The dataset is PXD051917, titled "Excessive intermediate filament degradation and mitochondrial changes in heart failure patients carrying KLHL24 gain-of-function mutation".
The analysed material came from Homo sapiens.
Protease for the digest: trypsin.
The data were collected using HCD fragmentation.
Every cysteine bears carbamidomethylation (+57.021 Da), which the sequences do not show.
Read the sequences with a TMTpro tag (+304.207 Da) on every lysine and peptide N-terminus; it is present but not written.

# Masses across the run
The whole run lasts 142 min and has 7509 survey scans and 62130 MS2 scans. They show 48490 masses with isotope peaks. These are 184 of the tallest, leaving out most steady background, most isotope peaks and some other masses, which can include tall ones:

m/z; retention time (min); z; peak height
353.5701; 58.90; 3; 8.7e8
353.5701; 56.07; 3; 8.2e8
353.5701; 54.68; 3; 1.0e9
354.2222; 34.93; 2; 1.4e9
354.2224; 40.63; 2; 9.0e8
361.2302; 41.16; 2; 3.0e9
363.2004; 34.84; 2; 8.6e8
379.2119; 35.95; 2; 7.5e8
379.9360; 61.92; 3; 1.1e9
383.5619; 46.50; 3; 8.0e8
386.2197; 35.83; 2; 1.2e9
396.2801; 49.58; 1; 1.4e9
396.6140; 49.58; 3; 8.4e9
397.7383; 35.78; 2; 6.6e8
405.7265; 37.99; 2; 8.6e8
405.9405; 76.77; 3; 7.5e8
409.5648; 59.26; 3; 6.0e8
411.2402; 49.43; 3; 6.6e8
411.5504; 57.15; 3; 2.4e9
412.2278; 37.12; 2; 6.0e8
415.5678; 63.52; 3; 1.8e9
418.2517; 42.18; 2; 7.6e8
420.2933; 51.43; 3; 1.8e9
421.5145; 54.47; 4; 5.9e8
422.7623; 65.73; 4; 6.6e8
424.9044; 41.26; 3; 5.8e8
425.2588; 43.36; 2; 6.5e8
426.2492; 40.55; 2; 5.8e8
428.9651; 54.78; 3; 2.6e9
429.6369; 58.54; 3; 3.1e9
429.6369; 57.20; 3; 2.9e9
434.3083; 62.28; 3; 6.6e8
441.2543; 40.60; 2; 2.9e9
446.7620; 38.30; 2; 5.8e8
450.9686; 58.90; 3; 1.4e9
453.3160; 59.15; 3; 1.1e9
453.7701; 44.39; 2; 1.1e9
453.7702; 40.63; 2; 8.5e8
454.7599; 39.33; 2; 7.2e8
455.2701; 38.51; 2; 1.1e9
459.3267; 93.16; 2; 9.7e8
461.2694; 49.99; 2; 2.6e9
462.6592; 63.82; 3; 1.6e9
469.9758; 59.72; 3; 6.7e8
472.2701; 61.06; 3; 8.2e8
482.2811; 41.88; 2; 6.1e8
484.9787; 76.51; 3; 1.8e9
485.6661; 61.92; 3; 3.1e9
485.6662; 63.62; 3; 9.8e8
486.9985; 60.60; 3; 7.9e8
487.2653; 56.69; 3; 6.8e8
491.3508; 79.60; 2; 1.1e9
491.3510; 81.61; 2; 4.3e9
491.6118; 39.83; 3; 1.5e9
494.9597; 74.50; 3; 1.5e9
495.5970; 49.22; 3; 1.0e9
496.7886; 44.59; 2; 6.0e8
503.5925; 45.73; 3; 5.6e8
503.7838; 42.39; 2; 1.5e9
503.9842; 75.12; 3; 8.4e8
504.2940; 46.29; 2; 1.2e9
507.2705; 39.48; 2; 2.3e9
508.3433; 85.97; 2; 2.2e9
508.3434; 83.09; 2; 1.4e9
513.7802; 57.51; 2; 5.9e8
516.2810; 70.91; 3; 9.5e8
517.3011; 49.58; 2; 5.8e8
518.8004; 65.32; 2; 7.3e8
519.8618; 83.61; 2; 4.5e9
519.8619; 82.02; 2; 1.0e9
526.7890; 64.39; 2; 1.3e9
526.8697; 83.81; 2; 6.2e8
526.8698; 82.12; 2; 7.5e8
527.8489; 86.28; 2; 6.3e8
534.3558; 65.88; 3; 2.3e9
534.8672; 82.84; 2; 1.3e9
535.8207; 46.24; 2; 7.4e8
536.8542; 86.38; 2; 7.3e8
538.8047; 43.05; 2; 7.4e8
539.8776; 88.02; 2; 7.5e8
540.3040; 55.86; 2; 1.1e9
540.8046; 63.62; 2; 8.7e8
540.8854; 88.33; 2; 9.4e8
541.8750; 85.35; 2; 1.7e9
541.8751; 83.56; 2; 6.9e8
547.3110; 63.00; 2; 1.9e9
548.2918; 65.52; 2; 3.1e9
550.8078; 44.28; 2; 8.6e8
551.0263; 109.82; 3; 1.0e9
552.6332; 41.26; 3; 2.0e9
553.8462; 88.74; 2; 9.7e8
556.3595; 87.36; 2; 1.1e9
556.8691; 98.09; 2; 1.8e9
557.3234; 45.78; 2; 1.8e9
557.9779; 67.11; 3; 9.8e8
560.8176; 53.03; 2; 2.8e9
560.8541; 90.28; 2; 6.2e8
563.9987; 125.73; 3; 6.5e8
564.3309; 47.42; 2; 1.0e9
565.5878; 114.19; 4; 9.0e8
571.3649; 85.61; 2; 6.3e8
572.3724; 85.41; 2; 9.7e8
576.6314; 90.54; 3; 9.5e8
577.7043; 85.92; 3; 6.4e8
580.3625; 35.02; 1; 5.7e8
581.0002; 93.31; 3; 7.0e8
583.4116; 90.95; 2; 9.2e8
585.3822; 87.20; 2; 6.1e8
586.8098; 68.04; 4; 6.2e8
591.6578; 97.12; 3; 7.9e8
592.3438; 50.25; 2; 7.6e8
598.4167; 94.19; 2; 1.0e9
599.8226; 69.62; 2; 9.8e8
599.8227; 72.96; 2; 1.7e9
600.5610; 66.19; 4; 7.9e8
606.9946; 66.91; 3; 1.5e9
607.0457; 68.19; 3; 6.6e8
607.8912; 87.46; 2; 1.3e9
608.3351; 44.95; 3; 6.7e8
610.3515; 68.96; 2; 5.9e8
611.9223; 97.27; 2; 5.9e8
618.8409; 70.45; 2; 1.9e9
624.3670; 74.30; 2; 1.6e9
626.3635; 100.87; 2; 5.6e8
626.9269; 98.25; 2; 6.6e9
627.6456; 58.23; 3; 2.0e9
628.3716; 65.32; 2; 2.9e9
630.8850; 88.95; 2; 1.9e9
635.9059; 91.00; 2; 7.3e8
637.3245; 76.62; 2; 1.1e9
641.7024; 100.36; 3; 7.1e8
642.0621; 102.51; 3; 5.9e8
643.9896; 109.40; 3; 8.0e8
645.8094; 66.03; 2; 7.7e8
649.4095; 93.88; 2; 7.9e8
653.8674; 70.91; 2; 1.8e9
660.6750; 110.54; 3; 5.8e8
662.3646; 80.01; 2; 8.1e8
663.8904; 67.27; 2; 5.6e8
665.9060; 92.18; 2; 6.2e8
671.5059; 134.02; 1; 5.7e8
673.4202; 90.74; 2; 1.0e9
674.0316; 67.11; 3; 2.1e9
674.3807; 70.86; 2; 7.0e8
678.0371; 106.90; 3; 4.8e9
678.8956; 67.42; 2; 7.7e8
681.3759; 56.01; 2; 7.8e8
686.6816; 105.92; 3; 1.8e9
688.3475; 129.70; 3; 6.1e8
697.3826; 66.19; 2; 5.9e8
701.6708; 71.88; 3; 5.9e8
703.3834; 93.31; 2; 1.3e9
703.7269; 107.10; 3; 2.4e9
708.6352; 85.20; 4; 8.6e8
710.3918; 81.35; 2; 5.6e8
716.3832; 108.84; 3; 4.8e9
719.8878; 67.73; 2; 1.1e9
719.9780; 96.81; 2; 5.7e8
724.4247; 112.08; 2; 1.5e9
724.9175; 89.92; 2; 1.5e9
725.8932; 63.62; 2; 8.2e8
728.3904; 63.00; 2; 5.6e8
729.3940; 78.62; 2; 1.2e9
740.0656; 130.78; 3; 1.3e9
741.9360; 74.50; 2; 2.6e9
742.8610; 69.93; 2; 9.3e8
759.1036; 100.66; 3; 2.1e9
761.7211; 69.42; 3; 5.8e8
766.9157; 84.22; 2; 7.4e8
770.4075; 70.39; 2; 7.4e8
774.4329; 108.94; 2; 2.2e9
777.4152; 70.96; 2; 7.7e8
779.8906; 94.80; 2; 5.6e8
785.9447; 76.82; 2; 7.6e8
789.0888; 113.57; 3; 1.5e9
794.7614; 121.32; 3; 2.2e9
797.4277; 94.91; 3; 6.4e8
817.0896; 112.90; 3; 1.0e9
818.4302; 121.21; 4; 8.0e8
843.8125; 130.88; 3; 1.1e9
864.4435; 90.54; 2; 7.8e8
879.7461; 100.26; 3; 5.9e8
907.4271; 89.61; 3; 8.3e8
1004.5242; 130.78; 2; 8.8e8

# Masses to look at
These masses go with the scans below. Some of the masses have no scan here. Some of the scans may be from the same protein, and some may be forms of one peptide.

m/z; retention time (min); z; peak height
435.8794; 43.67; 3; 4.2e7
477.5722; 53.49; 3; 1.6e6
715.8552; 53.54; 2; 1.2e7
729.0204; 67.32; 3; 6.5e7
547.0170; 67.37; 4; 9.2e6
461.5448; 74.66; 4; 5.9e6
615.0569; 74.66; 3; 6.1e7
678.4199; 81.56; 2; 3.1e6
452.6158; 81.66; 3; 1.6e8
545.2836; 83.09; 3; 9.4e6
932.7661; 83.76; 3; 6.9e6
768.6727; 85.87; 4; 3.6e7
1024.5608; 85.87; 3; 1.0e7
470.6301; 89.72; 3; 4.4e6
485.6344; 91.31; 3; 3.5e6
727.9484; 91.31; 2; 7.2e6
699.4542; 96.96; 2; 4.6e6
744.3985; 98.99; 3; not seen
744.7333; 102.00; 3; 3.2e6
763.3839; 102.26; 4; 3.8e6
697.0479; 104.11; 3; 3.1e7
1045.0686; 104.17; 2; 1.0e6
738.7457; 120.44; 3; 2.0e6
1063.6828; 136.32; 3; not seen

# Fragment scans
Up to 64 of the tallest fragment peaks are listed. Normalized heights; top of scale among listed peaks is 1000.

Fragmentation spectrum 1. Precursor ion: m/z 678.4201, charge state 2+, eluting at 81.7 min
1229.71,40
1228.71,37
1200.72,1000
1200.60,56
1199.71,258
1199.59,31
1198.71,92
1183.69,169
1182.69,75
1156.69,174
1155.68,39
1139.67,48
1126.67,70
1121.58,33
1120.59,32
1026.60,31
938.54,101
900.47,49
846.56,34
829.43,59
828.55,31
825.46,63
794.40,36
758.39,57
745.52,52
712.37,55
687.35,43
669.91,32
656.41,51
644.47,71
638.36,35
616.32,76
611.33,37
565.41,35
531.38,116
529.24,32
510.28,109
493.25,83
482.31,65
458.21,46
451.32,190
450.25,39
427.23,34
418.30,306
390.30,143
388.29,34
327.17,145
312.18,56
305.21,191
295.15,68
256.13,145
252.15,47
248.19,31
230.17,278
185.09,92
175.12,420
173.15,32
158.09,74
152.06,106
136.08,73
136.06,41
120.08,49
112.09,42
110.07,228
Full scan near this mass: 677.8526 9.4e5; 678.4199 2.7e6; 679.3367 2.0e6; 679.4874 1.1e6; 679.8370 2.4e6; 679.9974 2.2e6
Proposed sequence: LLLTTPTHR (very high)
Source protein: Slit homolog 3 protein (SLIT3, O75094)
Ions assigned: y1 175.12, b1 418.30, imm H 110.07, intact tag 305.21, a1 390.30, b2 531.38, y4 510.28, y8 938.54, y4-NH3 493.25, y1-NH3 158.09, b3 644.47, y2-NH3 295.15, y7 825.46, y2 312.18, y6 712.37, b4 745.52, imm R-NH3 112.09, y5 611.33, b5 846.56, parent-NH3(2+) 669.91, b5-H2O 828.55

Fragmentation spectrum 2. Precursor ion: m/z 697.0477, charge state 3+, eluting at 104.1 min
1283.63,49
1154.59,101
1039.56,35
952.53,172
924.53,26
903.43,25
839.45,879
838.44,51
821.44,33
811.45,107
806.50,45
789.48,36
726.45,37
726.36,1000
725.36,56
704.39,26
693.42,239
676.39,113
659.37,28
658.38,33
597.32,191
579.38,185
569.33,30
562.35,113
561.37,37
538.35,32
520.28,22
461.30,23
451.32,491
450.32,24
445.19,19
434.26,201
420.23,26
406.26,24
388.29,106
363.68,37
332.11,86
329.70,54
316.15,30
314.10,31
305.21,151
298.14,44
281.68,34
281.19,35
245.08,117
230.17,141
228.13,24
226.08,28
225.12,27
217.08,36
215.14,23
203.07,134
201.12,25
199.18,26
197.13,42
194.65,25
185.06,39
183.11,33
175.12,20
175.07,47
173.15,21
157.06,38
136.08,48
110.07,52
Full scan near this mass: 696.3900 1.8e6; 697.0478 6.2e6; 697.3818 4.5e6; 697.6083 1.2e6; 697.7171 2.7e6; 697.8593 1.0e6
Proposed sequence: EYELLSDELNQK (very high)
Source protein: Kinesin-1 heavy chain (KIF5B, P33176)
Ions assigned: b3 726.36, b4 839.45, y1 451.32, y3 693.42, b1 434.26, b2 597.32, y2 579.38, b5 952.53, intact tag 305.21, internal-SD 203.07, internal-DE 245.08, y2-NH3 562.35, y3-NH3 676.39, a4 811.45, b7 1154.59, internal-SDE 332.11, b8 1283.63, imm Y 136.08, internal-SD-CO 175.07, y4 806.50, internal-LSD-H2O 298.14, internal-SD-H2O 185.06, y2-H2O 561.37, internal-DE-CO 217.08, y4-NH3 789.48, b6 1039.56, y2-NH3(2+) 281.68, internal-LS-H2O 183.11, b4-H2O 821.44, internal-SDE-H2O 314.10, internal-LSD 316.15, a2 569.33, a5 924.53, internal-LS 201.12, internal-LN 228.13, a1 406.26, internal-LSDE 445.19

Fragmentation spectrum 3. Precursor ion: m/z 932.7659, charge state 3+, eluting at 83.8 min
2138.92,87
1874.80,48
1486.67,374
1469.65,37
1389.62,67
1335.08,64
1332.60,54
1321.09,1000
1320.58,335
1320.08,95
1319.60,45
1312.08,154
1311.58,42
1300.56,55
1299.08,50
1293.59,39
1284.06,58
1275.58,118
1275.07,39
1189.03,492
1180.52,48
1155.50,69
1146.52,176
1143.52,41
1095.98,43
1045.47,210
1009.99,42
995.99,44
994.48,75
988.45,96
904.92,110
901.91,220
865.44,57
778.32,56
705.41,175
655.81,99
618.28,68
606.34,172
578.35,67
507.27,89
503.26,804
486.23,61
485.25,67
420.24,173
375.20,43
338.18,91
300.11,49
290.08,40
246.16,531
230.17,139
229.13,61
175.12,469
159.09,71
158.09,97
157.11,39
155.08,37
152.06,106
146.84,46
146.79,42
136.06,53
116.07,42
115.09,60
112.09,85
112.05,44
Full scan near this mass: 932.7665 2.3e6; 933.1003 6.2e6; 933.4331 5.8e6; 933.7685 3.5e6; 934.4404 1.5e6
Proposed sequence: DSVVCECRPGWTGPLCDQEAR (very high)
Source protein: Slit homolog 3 protein (SLIT3, O75094)
Ions assigned: y4 503.26, y2 246.16, y20(2+) 1189.03, y1 175.12, y13 1486.67, y15(2+) 901.91, y9 1045.47, y10 1146.52, b4 705.41, b1 420.24, b3 606.34, b13(2+) 904.92, b8(2+) 655.81, y1-NH3 158.09, y8 988.45, b2 507.27, imm R-NH3 112.09, b6 994.48, imm W 159.09, y5 618.28, a3 578.35, y4-H2O 485.25, y12 1389.62, y2-NH3 229.13, y4-NH3 486.23, b5 865.44, y6 778.32, y11 1332.60, y20-NH3(2+) 1180.52, y18(2+) 1095.98, y3 375.20, b15(2+) 1009.99, internal-CE 290.08, b8-NH3 1293.59, y1-H2O 157.11, internal-PG 155.08, y13-NH3 1469.65

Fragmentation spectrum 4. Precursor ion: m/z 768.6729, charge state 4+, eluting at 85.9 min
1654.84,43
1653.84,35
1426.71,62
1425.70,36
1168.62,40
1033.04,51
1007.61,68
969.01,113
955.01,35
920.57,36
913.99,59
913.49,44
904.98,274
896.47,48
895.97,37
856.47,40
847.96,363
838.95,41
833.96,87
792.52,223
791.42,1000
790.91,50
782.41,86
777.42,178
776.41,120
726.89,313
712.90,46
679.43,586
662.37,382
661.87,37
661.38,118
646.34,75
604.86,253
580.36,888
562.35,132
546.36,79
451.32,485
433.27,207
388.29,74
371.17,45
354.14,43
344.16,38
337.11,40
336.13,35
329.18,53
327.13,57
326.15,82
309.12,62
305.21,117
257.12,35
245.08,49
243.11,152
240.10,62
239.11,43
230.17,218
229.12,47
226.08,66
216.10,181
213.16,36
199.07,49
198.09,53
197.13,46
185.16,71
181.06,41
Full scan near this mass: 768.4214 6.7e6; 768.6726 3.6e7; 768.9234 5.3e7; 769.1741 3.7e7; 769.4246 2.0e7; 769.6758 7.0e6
Proposed sequence: QLDDKDEEINQQSQLVEK (very high)
Source protein: Kinesin-1 heavy chain (KIF5B, P33176)
Ions assigned: b8(2+) 791.42, y2 580.36, y3 679.43, y1 451.32, b6(2+) 662.37, b9(2+) 847.96, b7(2+) 726.89, b10(2+) 904.98, b5(2+) 604.86, y4 792.52, b1 433.27, internal-QS 216.10, internal-NQ 243.11, y2-H2O 562.35, b4 776.41, b3 661.38, intact tag 305.21, b11(2+) 969.01, b8-H2O(2+) 782.41, internal-QQS-H2O 326.15, b2 546.36, internal-LV-CO 185.16, y6 1007.61, internal-SQL 329.18, internal-QS-H2O 198.09, b12(2+) 1033.04, internal-DE 245.08, b10-NH3(2+) 896.47, internal-LD 229.12, internal-NQQ 371.17, b9-H2O(2+) 838.95, internal-QQS 344.16, b10-H2O(2+) 895.97, y5 920.57, internal-LV 213.16, internal-QQ 257.12

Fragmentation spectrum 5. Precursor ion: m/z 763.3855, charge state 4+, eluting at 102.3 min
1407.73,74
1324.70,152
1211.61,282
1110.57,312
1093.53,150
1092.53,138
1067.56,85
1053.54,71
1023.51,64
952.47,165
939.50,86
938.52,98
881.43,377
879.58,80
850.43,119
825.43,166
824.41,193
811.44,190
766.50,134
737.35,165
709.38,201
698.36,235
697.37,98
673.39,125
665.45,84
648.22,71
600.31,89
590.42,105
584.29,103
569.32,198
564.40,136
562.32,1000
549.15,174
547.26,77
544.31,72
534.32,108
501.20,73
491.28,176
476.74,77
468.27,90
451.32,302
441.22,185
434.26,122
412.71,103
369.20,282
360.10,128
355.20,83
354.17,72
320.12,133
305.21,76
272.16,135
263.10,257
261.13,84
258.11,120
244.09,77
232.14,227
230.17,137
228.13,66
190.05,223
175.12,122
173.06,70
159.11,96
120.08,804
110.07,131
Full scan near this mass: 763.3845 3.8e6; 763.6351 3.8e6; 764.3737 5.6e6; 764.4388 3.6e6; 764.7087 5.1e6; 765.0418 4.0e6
Proposed sequence: EGAFDGAASVQELM(ox)LTGNQLETVHGR (very high)
Source protein: Slit homolog 3 protein (SLIT3, O75094)
Ions assigned: b3 562.32, imm F 120.08, b6 881.43, y10 1110.57, y3 369.20, y11 1211.61, internal-FD 263.10, y6 698.36, y2 232.14, b4 709.38, y5 569.32, b5 824.41, y7 811.44, b2 491.28, b7 952.47, y12 1324.70, b9-H2O 13C 1093.53, b9-H2O 1092.53, internal-LTG 272.16, internal-FDG 320.12, imm H 110.07, y1 175.12, b1 434.26, internal-QE 258.11, a3 534.32, y4 468.27, y8 939.50, internal-LM(ox) 261.13, internal-DGA 244.09, intact tag 305.21, y13-CH4SO 1407.73, b3-H2O 544.31, y9 1053.54, internal-DG 173.06, internal-VQ 228.13, b8 1023.51

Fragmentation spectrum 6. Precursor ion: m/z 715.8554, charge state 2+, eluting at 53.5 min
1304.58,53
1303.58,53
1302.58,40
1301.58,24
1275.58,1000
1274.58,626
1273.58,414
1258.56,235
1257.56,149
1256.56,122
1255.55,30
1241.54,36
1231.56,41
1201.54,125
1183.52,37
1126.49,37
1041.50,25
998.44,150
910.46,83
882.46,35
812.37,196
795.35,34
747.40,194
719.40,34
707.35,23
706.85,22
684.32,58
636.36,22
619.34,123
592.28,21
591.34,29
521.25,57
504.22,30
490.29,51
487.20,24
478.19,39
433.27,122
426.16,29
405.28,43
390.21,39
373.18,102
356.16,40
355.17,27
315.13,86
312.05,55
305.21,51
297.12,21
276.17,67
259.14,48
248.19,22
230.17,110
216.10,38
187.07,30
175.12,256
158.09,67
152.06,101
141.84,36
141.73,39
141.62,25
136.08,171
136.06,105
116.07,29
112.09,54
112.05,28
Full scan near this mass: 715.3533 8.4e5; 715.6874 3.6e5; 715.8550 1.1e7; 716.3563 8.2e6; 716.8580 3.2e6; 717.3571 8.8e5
Proposed sequence: QGEQYMNTR (very high)
Source protein: Inositol polyphosphate-5-phosphatase A (INPP5A, Q14642)
Ions assigned: y1 175.12, y6 812.37, b4 747.40, imm Y 136.08, y8 998.44, b3 619.34, b1 433.27, y3-NH3 373.18, internal-GEQ 315.13, b5 910.46, y2 276.17, y1-NH3 158.09, y5 684.32, y4 521.25, imm R-NH3 112.09, b2 490.29, intact tag 305.21, y2-NH3 259.14, a1 405.28, y3 390.21, internal-GEQY 478.19, a5 882.46, a4 719.40, y6-NH3 795.35, y4-NH3 504.22, a3 591.34, b6 1041.50, parent-NH3(2+) 707.35, parent-H2O(2+) 706.85, internal-GEQ-H2O 297.12

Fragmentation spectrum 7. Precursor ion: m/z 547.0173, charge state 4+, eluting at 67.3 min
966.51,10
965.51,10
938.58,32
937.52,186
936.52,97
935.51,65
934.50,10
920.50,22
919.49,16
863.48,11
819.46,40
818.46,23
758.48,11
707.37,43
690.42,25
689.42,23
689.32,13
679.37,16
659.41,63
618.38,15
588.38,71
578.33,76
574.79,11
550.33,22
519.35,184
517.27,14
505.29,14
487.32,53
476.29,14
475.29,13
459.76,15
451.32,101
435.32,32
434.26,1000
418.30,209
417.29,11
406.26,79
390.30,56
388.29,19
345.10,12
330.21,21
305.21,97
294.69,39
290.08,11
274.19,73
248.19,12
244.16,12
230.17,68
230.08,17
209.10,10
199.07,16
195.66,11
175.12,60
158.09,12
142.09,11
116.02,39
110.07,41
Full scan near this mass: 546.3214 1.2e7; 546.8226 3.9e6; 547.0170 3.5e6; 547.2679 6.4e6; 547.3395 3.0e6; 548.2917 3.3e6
Proposed sequence: LCETDNDDCVAHK (very high)
Source protein: Slit homolog 3 protein (SLIT3, O75094)
Ions assigned: b1 418.30, y1 451.32, intact tag 305.21, b2 578.33, y2 588.38, y3 659.41, a1 390.30, b3 707.37, imm H 110.07, y2(2+) 294.69, a2 550.33, y3(2+) 330.21, a3 679.37, y5(2+) 459.76, y6(2+) 517.27, y9(2+) 689.32, internal-DND 345.10, y7(2+) 574.79, y4 758.48

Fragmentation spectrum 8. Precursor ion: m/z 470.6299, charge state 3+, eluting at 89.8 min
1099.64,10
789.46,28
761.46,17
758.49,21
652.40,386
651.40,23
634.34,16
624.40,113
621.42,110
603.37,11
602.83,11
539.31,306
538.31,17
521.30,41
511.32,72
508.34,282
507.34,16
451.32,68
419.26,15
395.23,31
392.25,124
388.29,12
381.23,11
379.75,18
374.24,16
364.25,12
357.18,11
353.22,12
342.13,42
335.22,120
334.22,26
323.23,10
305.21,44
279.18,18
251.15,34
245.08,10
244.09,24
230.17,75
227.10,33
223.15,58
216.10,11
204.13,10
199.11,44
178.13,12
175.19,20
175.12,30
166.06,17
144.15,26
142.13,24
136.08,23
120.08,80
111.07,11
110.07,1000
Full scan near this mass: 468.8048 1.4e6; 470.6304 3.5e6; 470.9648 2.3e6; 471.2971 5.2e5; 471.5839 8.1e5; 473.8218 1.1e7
Proposed sequence: SFLHIGK (very high)
Source protein: GDP-mannose 4,6 dehydratase (GMDS, O60547)
Ions assigned: imm H 110.07, b3 652.40, b2 539.31, y2 508.34, b1 392.25, a3 624.40, y3 621.42, imm F 120.08, a2 511.32, y1 451.32, internal-LH-CO 223.15, intact tag 305.21, b2-H2O 521.30, internal-LH 251.15, b4(2+) 395.23, b4 789.46, y4 758.49, y4(2+) 379.75, a4 761.46, a1 364.25

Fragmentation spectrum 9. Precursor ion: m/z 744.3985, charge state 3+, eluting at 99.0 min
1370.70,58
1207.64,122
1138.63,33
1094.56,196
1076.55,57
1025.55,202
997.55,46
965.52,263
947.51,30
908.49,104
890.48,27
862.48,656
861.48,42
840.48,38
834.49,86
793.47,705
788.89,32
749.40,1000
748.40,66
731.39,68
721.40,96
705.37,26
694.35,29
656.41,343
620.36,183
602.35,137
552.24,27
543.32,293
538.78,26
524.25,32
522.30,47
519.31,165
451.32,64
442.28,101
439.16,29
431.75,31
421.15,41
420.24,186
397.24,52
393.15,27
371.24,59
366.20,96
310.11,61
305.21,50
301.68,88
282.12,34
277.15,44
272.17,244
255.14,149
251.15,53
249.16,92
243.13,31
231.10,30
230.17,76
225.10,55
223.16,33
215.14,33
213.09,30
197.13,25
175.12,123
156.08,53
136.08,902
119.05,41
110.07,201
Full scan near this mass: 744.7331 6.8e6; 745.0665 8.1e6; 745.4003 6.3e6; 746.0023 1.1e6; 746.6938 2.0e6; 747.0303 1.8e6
Proposed sequence: DVTELYLEGNHLTAVPR (high)
Source protein: Slit homolog 3 protein (SLIT3, O75094)
Ions assigned: b4 749.40, imm Y 136.08, y7 793.47, b5 862.48, y6 656.41, y5 543.32, y2 272.17, b6 1025.55, imm H 110.07, b1 420.24, b3 620.36, b2 519.31, y2-NH3 255.14, b3-H2O 602.35, y1 175.12, y4 442.28, a4 721.40, internal-LY-CO 249.16, a5 834.49, b4-H2O 731.39, y3 371.24, y10-NH3 1076.55, internal-HL 251.15, y7(2+) 397.24, intact tag 305.21, a6 997.55, internal-LY 277.15, internal-HL-CO 223.16, internal-LT 215.14, b7 1138.63, internal-EL 243.13, y9-NH3 947.51, internal-TE-H2O 213.09, internal-TE 231.10, y8-NH3 890.48, y10-NH3(2+) 538.78, internal-VP 197.13

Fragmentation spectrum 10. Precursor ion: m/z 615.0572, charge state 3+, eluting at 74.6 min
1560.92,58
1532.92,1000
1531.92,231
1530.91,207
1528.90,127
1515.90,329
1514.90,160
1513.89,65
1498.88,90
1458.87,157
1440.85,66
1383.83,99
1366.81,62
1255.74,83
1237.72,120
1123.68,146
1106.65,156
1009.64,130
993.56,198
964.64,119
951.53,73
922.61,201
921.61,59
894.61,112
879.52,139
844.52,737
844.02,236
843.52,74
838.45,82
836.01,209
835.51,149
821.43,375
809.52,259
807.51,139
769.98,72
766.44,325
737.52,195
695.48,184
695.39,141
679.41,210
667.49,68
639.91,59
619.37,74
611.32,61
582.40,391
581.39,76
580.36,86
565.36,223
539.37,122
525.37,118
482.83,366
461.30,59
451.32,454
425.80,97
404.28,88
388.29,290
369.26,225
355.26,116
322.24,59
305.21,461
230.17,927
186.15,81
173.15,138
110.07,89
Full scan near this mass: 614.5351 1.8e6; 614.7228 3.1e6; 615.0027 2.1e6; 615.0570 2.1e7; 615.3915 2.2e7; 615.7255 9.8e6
Proposed sequence: KINLSNNK (very high)
Source protein: Slit homolog 3 protein (SLIT3, O75094) (or a close relative)
Ions assigned: intact tag 305.21, y1 451.32, b3(2+) 482.83, y4 766.44, b1(2+) 369.26, y2 565.36, y3 679.41, y6 993.56, b1 737.52, y7 1106.65, y5 879.52, b4(2+) 539.37, b3 964.64, b2(2+) 425.80, b6(2+) 639.91

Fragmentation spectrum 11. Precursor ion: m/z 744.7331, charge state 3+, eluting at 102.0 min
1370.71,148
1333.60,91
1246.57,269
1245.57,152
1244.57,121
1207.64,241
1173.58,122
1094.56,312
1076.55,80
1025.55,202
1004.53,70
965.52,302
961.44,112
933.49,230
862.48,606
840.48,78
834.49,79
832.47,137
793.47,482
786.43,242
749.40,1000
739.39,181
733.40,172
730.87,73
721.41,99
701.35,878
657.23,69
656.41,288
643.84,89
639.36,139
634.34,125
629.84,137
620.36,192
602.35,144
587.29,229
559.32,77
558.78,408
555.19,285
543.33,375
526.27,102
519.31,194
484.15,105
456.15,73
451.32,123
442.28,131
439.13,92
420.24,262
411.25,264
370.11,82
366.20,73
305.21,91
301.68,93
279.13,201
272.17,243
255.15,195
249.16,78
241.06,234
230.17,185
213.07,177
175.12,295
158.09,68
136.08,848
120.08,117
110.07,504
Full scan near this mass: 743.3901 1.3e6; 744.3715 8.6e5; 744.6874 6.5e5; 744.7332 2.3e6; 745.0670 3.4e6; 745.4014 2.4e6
Relative to scan 9, this peptide measures about 1.00 Da heavier. Shared peaks include scan 9's b5, b6, y1, y2, y4, y5, y6 and y7.
Proposed sequence: DVTELYLEGN(deam)HLTAVPR (very high)
Source protein: Slit homolog 3 protein (SLIT3, O75094)
Ions assigned: b4 749.40, imm Y 136.08, b5 862.48, imm H 110.07, y7 793.47, y5 543.33, y10 1094.56, y9 965.52, y1 175.12, y6 656.41, b1 420.24, y2 272.17, y11 1207.64, b6 1025.55, y2-NH3 255.15, b2 519.31, b3 620.36, y12 1370.71, b3-H2O 602.35, y4 442.28, a4 721.41, intact tag 305.21, y10-H2O 1076.55, a5 834.49, y1-NH3 158.09

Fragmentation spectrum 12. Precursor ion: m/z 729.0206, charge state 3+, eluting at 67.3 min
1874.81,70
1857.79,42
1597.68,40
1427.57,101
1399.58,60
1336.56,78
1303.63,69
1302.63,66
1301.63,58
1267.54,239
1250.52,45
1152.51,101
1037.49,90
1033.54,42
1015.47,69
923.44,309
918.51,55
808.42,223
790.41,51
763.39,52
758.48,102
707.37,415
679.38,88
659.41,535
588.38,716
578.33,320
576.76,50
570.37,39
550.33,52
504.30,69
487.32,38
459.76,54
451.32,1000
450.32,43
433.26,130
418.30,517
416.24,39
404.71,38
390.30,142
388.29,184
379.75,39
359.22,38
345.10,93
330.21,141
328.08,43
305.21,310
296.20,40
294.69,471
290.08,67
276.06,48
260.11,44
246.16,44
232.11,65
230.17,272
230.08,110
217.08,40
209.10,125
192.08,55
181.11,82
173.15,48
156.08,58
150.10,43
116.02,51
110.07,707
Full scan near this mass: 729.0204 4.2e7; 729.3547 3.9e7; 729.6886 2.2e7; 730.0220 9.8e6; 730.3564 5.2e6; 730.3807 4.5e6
The same neutral mass as scan 7, at another charge and at about the same time. Shared peaks include that scan's b3, y1, y2, y2(2+), y3, y3(2+), y4 and y5(2+).
Proposed sequence: LCETDNDDCVAHK (very high)
Source protein: Slit homolog 3 protein (SLIT3, O75094)
Ions assigned: y1 451.32, y2 588.38, imm H 110.07, y3 659.41, b1 418.30, y2(2+) 294.69, b3 707.37, b2 578.33, intact tag 305.21, b5 923.44, b8 1267.54, b4 808.42, a1 390.30, y3(2+) 330.21, internal-AH 209.10, internal-DN 230.08, y4 758.48, b7 1152.51, b9 1427.57, internal-DND 345.10, b6 1037.49, a3 679.38, internal-AH-CO 181.11, internal-CE 290.08, internal-CV-CO 232.11, a9 1399.58, y5 918.51, y5(2+) 459.76, a2 550.33, b4-H2O 790.41, internal-DC 276.06, b8-NH3 1250.52, internal-CV 260.11, y6 1033.54, internal-TD 217.08, b11 1597.68, y4(2+) 379.75, y2-H2O 570.37

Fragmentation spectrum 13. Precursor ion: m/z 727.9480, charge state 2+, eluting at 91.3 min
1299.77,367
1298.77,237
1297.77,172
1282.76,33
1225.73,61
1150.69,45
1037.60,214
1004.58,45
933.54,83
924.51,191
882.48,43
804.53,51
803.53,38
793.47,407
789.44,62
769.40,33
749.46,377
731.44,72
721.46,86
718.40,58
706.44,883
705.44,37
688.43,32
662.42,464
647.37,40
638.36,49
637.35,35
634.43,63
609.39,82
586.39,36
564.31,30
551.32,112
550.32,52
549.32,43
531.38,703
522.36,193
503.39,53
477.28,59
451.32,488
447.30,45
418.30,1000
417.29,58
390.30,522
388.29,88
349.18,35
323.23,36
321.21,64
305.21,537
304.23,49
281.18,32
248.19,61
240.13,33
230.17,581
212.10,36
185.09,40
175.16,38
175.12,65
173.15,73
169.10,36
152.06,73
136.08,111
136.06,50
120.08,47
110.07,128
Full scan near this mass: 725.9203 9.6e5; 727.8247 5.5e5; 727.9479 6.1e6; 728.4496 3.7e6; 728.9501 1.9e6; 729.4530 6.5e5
Proposed sequence: ILMSPSAK (very high)
Source protein: Inositol polyphosphate-5-phosphatase A (INPP5A, Q14642)
Ions assigned: b1 418.30, y4 706.44, b2 531.38, intact tag 305.21, a1 390.30, y1 451.32, b3 662.42, y5 793.47, b4 749.46, y7 1037.60, y2 522.36, y6 924.51, a4 721.46, b6 933.54, y3 609.39, b4-H2O 731.44, a3 634.43, a2 503.39, b7 1004.58, internal-SP 185.09, y4-H2O 688.43

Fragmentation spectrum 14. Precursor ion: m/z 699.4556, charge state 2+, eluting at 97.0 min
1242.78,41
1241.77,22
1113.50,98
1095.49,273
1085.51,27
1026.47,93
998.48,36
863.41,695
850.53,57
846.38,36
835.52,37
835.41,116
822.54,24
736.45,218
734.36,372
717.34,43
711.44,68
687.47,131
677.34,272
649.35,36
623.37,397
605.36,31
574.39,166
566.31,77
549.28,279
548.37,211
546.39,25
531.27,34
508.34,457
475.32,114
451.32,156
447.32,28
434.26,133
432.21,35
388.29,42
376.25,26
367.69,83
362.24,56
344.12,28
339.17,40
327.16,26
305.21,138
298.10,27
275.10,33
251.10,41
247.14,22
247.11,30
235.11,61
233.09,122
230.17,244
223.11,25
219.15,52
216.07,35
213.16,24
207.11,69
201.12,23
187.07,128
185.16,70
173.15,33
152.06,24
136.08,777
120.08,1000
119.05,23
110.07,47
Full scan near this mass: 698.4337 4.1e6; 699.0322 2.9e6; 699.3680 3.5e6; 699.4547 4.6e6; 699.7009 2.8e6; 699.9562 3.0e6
Proposed sequence: GLVIYPK (very high)
Source protein: Ephrin-B1 (EFNB1, P98172)
Ions assigned: imm Y 136.08, y2 548.37, b3 574.39, y1 451.32, intact tag 305.21, b4 687.47, b2 475.32, y3 711.44, b5 850.53, b1 362.24, a2 447.32, a3 546.39, a5 822.54

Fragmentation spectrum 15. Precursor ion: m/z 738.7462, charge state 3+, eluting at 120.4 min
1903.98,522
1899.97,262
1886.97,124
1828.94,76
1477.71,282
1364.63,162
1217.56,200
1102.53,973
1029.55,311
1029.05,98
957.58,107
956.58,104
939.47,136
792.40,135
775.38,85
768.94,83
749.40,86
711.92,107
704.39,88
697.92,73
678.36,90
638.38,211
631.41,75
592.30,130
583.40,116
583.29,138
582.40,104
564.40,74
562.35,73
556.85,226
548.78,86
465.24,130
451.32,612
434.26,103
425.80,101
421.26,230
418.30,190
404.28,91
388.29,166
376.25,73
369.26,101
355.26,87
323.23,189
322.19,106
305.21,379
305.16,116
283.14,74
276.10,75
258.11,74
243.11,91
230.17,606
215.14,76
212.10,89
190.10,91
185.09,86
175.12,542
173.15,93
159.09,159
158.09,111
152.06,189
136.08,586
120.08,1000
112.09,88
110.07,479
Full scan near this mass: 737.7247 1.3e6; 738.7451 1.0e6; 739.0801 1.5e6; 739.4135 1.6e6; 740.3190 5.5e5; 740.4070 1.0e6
Proposed sequence: KLFDYFNQEVFR (very high)
Source protein: Inositol polyphosphate-5-phosphatase A (INPP5A, Q14642)
Ions assigned: imm F 120.08, y8 1102.53, imm Y 136.08, y1 175.12, intact tag 305.21, y11 1477.71, y3 421.26, b4(2+) 556.85, b5(2+) 638.38, y9 1217.56, y10 1364.63, y7 939.47, y6 792.40, y2-NH3 305.16, y1-NH3 158.09, b6(2+) 711.92, y2 322.19, b1(2+) 369.26, b2(2+) 425.80, internal-NQ 243.11, y5 678.36, imm R-NH3 112.09, y6-NH3 775.38, b7(2+) 768.94, internal-QE 258.11

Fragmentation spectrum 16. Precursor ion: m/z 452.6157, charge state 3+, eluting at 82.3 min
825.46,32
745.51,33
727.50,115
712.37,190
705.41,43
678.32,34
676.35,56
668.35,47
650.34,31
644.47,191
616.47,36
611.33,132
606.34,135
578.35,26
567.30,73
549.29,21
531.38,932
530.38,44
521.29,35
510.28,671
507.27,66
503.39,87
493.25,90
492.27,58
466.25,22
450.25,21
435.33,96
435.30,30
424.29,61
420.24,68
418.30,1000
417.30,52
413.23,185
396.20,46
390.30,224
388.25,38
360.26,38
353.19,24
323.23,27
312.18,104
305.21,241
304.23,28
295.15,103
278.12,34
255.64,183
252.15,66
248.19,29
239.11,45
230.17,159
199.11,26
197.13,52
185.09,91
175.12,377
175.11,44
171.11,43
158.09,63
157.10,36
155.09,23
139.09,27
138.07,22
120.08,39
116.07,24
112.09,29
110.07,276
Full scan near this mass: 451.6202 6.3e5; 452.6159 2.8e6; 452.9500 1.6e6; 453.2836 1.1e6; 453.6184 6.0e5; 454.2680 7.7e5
The same neutral mass as scan 1, in a different charge state. Shared peaks include scan 1's b3, b4, y1, y2, y4, y5, y6 and y7.
Proposed sequence: LLLTTPTHR (very high)
Source protein: Slit homolog 3 protein (SLIT3, O75094)
Ions assigned: b1 418.30, b2 531.38, y4 510.28, y1 175.12, imm H 110.07, intact tag 305.21, a1 390.30, b3 644.47, y6 712.37, y3 413.23, y4(2+) 255.64, y5 611.33, b4-H2O 727.50, y2 312.18, y2-NH3 295.15, y4-NH3 493.25, a2 503.39, y1-NH3 158.09, y4-H2O 492.27, y3-NH3 396.20, internal-TH 239.11, internal-TP-CO 171.11, a3 616.47, b4 745.51, y7 825.46, imm R-NH3 112.09, internal-TP 199.11

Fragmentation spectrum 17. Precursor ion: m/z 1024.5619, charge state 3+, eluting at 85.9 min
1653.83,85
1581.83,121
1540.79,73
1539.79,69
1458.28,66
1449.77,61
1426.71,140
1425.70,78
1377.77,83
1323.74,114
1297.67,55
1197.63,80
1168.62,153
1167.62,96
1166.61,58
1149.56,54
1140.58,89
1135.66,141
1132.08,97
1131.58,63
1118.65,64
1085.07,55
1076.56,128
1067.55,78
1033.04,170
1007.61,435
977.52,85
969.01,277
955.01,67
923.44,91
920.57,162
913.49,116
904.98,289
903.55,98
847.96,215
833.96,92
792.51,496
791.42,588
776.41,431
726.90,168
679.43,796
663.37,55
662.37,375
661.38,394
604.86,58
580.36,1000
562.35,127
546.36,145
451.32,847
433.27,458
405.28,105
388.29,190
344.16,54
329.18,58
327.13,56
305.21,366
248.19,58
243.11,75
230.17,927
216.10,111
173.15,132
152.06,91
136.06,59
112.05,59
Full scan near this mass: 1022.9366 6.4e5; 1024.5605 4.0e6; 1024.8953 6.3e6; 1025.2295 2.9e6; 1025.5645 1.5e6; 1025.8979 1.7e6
Same neutral mass as scan 4, at another charge and at about the same time. Shared peaks include that scan's b11(2+), b12(2+), y1, y2, y3, y4, y5 and y6.
Proposed sequence: QLDDKDEEINQQSQLVEK (very high)
Source protein: Kinesin-1 heavy chain (KIF5B, P33176)
Ions assigned: y2 580.36, y1 451.32, y3 679.43, b8(2+) 791.42, y4 792.51, b1 433.27, y6 1007.61, b4 776.41, b3 661.38, b6(2+) 662.37, intact tag 305.21, b10(2+) 904.98, b11(2+) 969.01, b9(2+) 847.96, b12(2+) 1033.04, b7(2+) 726.90, y5 920.57, b2 546.36, y7 1135.66, b13(2+) 1076.56, y2-H2O 562.35, b8 1581.83, b6 1323.74, internal-QS 216.10, a1 405.28, y5-NH3 903.55, b14-NH3(2+) 1132.08, b14(2+) 1140.58, y9 1377.77, y15-NH3(2+) 1197.63, b13-H2O(2+) 1067.55, internal-NQ 243.11, y7-NH3 1118.65, b14-H2O(2+) 1131.58, b5(2+) 604.86, internal-SQL 329.18, internal-DDK 663.37, internal-QQS 344.16

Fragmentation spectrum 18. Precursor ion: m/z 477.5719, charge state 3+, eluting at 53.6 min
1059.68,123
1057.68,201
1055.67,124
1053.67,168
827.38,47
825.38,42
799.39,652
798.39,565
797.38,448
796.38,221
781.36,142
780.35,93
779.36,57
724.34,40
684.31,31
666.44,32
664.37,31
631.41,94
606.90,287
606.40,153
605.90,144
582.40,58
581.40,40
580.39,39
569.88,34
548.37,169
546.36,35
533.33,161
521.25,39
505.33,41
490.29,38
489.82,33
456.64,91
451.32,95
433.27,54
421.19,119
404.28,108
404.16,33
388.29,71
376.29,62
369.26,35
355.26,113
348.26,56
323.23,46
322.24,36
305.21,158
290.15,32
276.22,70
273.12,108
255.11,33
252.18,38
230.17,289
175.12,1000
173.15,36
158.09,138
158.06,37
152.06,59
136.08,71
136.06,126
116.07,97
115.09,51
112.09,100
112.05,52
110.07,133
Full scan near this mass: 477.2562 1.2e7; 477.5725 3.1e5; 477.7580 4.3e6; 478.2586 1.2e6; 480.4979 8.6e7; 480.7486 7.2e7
The same neutral mass as scan 6, in a different charge state and at about the same time. Recurring here: that scan's b1, b2, y1, y4 and y5.
Proposed sequence: QGEQYMNTR (high)
Source protein: Inositol polyphosphate-5-phosphatase A (INPP5A, Q14642)
Ions assigned: y1 175.12, intact tag 305.21, y1-NH3 158.09, imm R-NH3 112.09, imm Y 136.08, b1 433.27, y4 521.25, b2 490.29, y5 684.31

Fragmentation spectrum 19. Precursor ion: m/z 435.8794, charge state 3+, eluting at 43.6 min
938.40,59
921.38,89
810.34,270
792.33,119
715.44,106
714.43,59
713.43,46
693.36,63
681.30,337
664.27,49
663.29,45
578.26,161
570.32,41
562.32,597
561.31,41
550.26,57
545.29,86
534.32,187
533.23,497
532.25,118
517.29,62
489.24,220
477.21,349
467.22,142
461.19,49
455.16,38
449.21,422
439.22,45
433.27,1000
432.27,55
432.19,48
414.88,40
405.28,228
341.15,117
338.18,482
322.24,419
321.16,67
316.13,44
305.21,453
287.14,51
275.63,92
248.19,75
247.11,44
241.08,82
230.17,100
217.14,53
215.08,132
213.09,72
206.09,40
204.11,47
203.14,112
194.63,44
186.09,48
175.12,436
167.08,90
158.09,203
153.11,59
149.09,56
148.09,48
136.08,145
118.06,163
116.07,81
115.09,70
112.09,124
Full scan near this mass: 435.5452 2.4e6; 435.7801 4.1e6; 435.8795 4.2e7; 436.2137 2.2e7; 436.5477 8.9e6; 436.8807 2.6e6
Proposed sequence: no reliable match

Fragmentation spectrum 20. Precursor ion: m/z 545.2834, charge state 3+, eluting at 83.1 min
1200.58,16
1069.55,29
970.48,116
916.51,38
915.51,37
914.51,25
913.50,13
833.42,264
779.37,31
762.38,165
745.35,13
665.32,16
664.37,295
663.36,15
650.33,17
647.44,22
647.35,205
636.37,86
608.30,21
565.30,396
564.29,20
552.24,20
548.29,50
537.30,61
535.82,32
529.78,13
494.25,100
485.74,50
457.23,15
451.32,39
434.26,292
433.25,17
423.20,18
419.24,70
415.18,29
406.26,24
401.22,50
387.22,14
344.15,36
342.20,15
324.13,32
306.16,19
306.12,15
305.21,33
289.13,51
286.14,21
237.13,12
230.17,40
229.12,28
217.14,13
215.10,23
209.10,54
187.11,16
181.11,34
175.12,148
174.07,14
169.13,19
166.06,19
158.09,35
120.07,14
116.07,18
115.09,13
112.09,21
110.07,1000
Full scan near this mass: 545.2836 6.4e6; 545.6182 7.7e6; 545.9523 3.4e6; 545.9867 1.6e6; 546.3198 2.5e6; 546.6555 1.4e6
Proposed sequence: EMVHADVELMR (very high)
Source protein: GDP-mannose 4,6 dehydratase (GMDS, O60547)
Ions assigned: imm H 110.07, b2 565.30, b3 664.37, b1 434.26, y7 833.42, y5 647.35, y6 762.38, y1 175.12, y8 970.48, b6(2+) 494.25, a3 636.37, y3 419.24, a2 537.30, internal-HA 209.10, y2-NH3 289.13, y8(2+) 485.74, b4(2+) 401.22, y4 548.29, internal-DVE 344.15, y1-NH3 158.09, internal-HA-CO 181.11, intact tag 305.21, internal-HAD 324.13, internal-ADVE 415.18, y9 1069.55, internal-VE 229.12, a1 406.26, internal-DV 215.10, internal-ADV 286.14, b8(2+) 608.30, imm R-NH3 112.09, y2 306.16, internal-VHAD 423.20, y10 1200.58, internal-DV-CO 187.11, internal-DVEL 457.23, internal-VEL 342.20, y6-NH3 745.35, internal-VH 237.13

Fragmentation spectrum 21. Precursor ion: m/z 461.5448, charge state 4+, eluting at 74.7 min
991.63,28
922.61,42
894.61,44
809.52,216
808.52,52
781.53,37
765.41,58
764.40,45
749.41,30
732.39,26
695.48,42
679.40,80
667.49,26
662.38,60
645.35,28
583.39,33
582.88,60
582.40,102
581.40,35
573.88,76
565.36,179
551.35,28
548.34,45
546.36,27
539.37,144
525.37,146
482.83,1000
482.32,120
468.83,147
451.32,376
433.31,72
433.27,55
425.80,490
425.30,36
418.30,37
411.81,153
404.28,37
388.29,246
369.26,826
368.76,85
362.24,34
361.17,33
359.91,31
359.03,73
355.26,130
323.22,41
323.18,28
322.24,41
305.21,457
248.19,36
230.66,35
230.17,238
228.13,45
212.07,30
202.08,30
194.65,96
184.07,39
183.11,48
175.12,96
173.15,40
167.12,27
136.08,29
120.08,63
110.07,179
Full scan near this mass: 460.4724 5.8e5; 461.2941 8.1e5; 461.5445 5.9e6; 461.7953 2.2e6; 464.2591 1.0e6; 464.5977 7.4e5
The same neutral mass as scan 10, at another charge and at about the same time. The peaks in common include that scan's b1(2+), b2(2+), b3(2+), b4(2+), y1, y2 and y3.
Proposed sequence: KINLSNNK (very high)
Source protein: Slit homolog 3 protein (SLIT3, O75094) (or a close relative)
Ions assigned: b3(2+) 482.83, b1(2+) 369.26, b2(2+) 425.80, intact tag 305.21, y1 451.32, y2 565.36, b4(2+) 539.37, y3 679.40, b5-H2O(2+) 573.88, y1-H2O 433.31, y3-NH3 662.38, b5(2+) 582.88, y2-NH3 548.34, internal-IN 228.13, internal-SN-H2O 184.07, internal-SN 202.08, y4-NH3 749.41

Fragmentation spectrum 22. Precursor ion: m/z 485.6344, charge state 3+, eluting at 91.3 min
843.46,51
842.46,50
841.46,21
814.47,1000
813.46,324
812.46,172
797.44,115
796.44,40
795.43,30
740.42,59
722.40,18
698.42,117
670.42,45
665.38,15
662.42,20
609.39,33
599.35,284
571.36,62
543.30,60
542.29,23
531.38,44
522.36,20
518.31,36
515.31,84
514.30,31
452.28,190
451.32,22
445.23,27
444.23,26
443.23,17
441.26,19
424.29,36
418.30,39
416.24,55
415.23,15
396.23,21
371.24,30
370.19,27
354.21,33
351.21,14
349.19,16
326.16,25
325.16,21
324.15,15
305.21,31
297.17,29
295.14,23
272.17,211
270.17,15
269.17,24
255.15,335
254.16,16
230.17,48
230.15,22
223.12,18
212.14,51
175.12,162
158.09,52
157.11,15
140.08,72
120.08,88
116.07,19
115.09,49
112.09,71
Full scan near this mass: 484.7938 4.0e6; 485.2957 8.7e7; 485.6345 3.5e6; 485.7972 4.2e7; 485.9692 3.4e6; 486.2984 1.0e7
Same neutral mass as scan 13, in a different charge state and at about the same time. Shared peaks include that scan's b1, b2, b3, y1, y2 and y3.
Proposed sequence: ILMSPSAK (high)
Source protein: Inositol polyphosphate-5-phosphatase A (INPP5A, Q14642)
Ions assigned: b2 531.38, b1 418.30, y3 609.39, intact tag 305.21, y1 451.32, b3 662.42, y2 522.36

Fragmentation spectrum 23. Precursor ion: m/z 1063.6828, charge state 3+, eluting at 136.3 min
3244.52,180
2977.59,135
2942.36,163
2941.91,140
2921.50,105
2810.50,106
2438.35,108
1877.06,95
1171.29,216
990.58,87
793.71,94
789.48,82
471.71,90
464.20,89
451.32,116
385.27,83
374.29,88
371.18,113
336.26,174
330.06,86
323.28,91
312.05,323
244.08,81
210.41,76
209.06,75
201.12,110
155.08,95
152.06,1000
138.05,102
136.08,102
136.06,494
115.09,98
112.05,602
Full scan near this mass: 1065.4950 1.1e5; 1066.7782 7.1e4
Proposed sequence: no reliable match

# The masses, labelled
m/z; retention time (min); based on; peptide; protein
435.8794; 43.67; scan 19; unknown; -
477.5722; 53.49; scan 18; QGEQYMNTR; INPP5A
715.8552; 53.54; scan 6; QGEQYMNTR; INPP5A
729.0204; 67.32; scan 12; LCETDNDDCVAHK; SLIT3
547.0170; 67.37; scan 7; LCETDNDDCVAHK; SLIT3
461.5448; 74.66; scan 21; KINLSNNK; SLIT3 (or a close relative)
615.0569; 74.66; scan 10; KINLSNNK; SLIT3 (or a close relative)
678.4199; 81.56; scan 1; LLLTTPTHR; SLIT3
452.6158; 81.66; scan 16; LLLTTPTHR; SLIT3
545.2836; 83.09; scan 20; EMVHADVELMR; GMDS
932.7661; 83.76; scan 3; DSVVCECRPGWTGPLCDQEAR; SLIT3
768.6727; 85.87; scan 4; QLDDKDEEINQQSQLVEK; KIF5B
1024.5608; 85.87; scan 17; QLDDKDEEINQQSQLVEK; KIF5B
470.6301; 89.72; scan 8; SFLHIGK; GMDS
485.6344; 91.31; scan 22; ILMSPSAK; INPP5A
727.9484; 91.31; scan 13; ILMSPSAK; INPP5A
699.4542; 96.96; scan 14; GLVIYPK; EFNB1
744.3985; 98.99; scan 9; DVTELYLEGNHLTAVPR; SLIT3
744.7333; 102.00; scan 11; DVTELYLEGN(deam)HLTAVPR; SLIT3
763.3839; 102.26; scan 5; EGAFDGAASVQELM(ox)LTGNQLETVHGR; SLIT3
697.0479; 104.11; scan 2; EYELLSDELNQK; KIF5B
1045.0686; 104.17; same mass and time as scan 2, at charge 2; EYELLSDELNQK; KIF5B
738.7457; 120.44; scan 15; KLFDYFNQEVFR; INPP5A
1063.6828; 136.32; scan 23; unknown; -

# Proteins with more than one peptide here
- Scans 1, 3, 5, 7, 9, 10, 11, 12, 16 and 21: 6 peptides of Slit homolog 3 protein (SLIT3, O75094). These scans cover residues 561-568, 574-599, 753-769, 894-902, 1070-1082 and 1349-1369 of its 1523 residues. 1 of the peptides could also come from a close relative.
- Scans 2, 4 and 17: 2 peptides of Kinesin-1 heavy chain (KIF5B, P33176). These scans cover residues 431-448 and 515-526 of its 963 residues.
- Scans 6, 13, 15, 18 and 22: 3 peptides of Inositol polyphosphate-5-phosphatase A (INPP5A, Q14642). These scans cover residues 284-295, 335-343 and 351-358 of its 412 residues.
- Scans 8 and 20: 2 peptides of GDP-mannose 4,6 dehydratase (GMDS, O60547). These scans cover residues 288-294 and 357-367 of its 372 residues.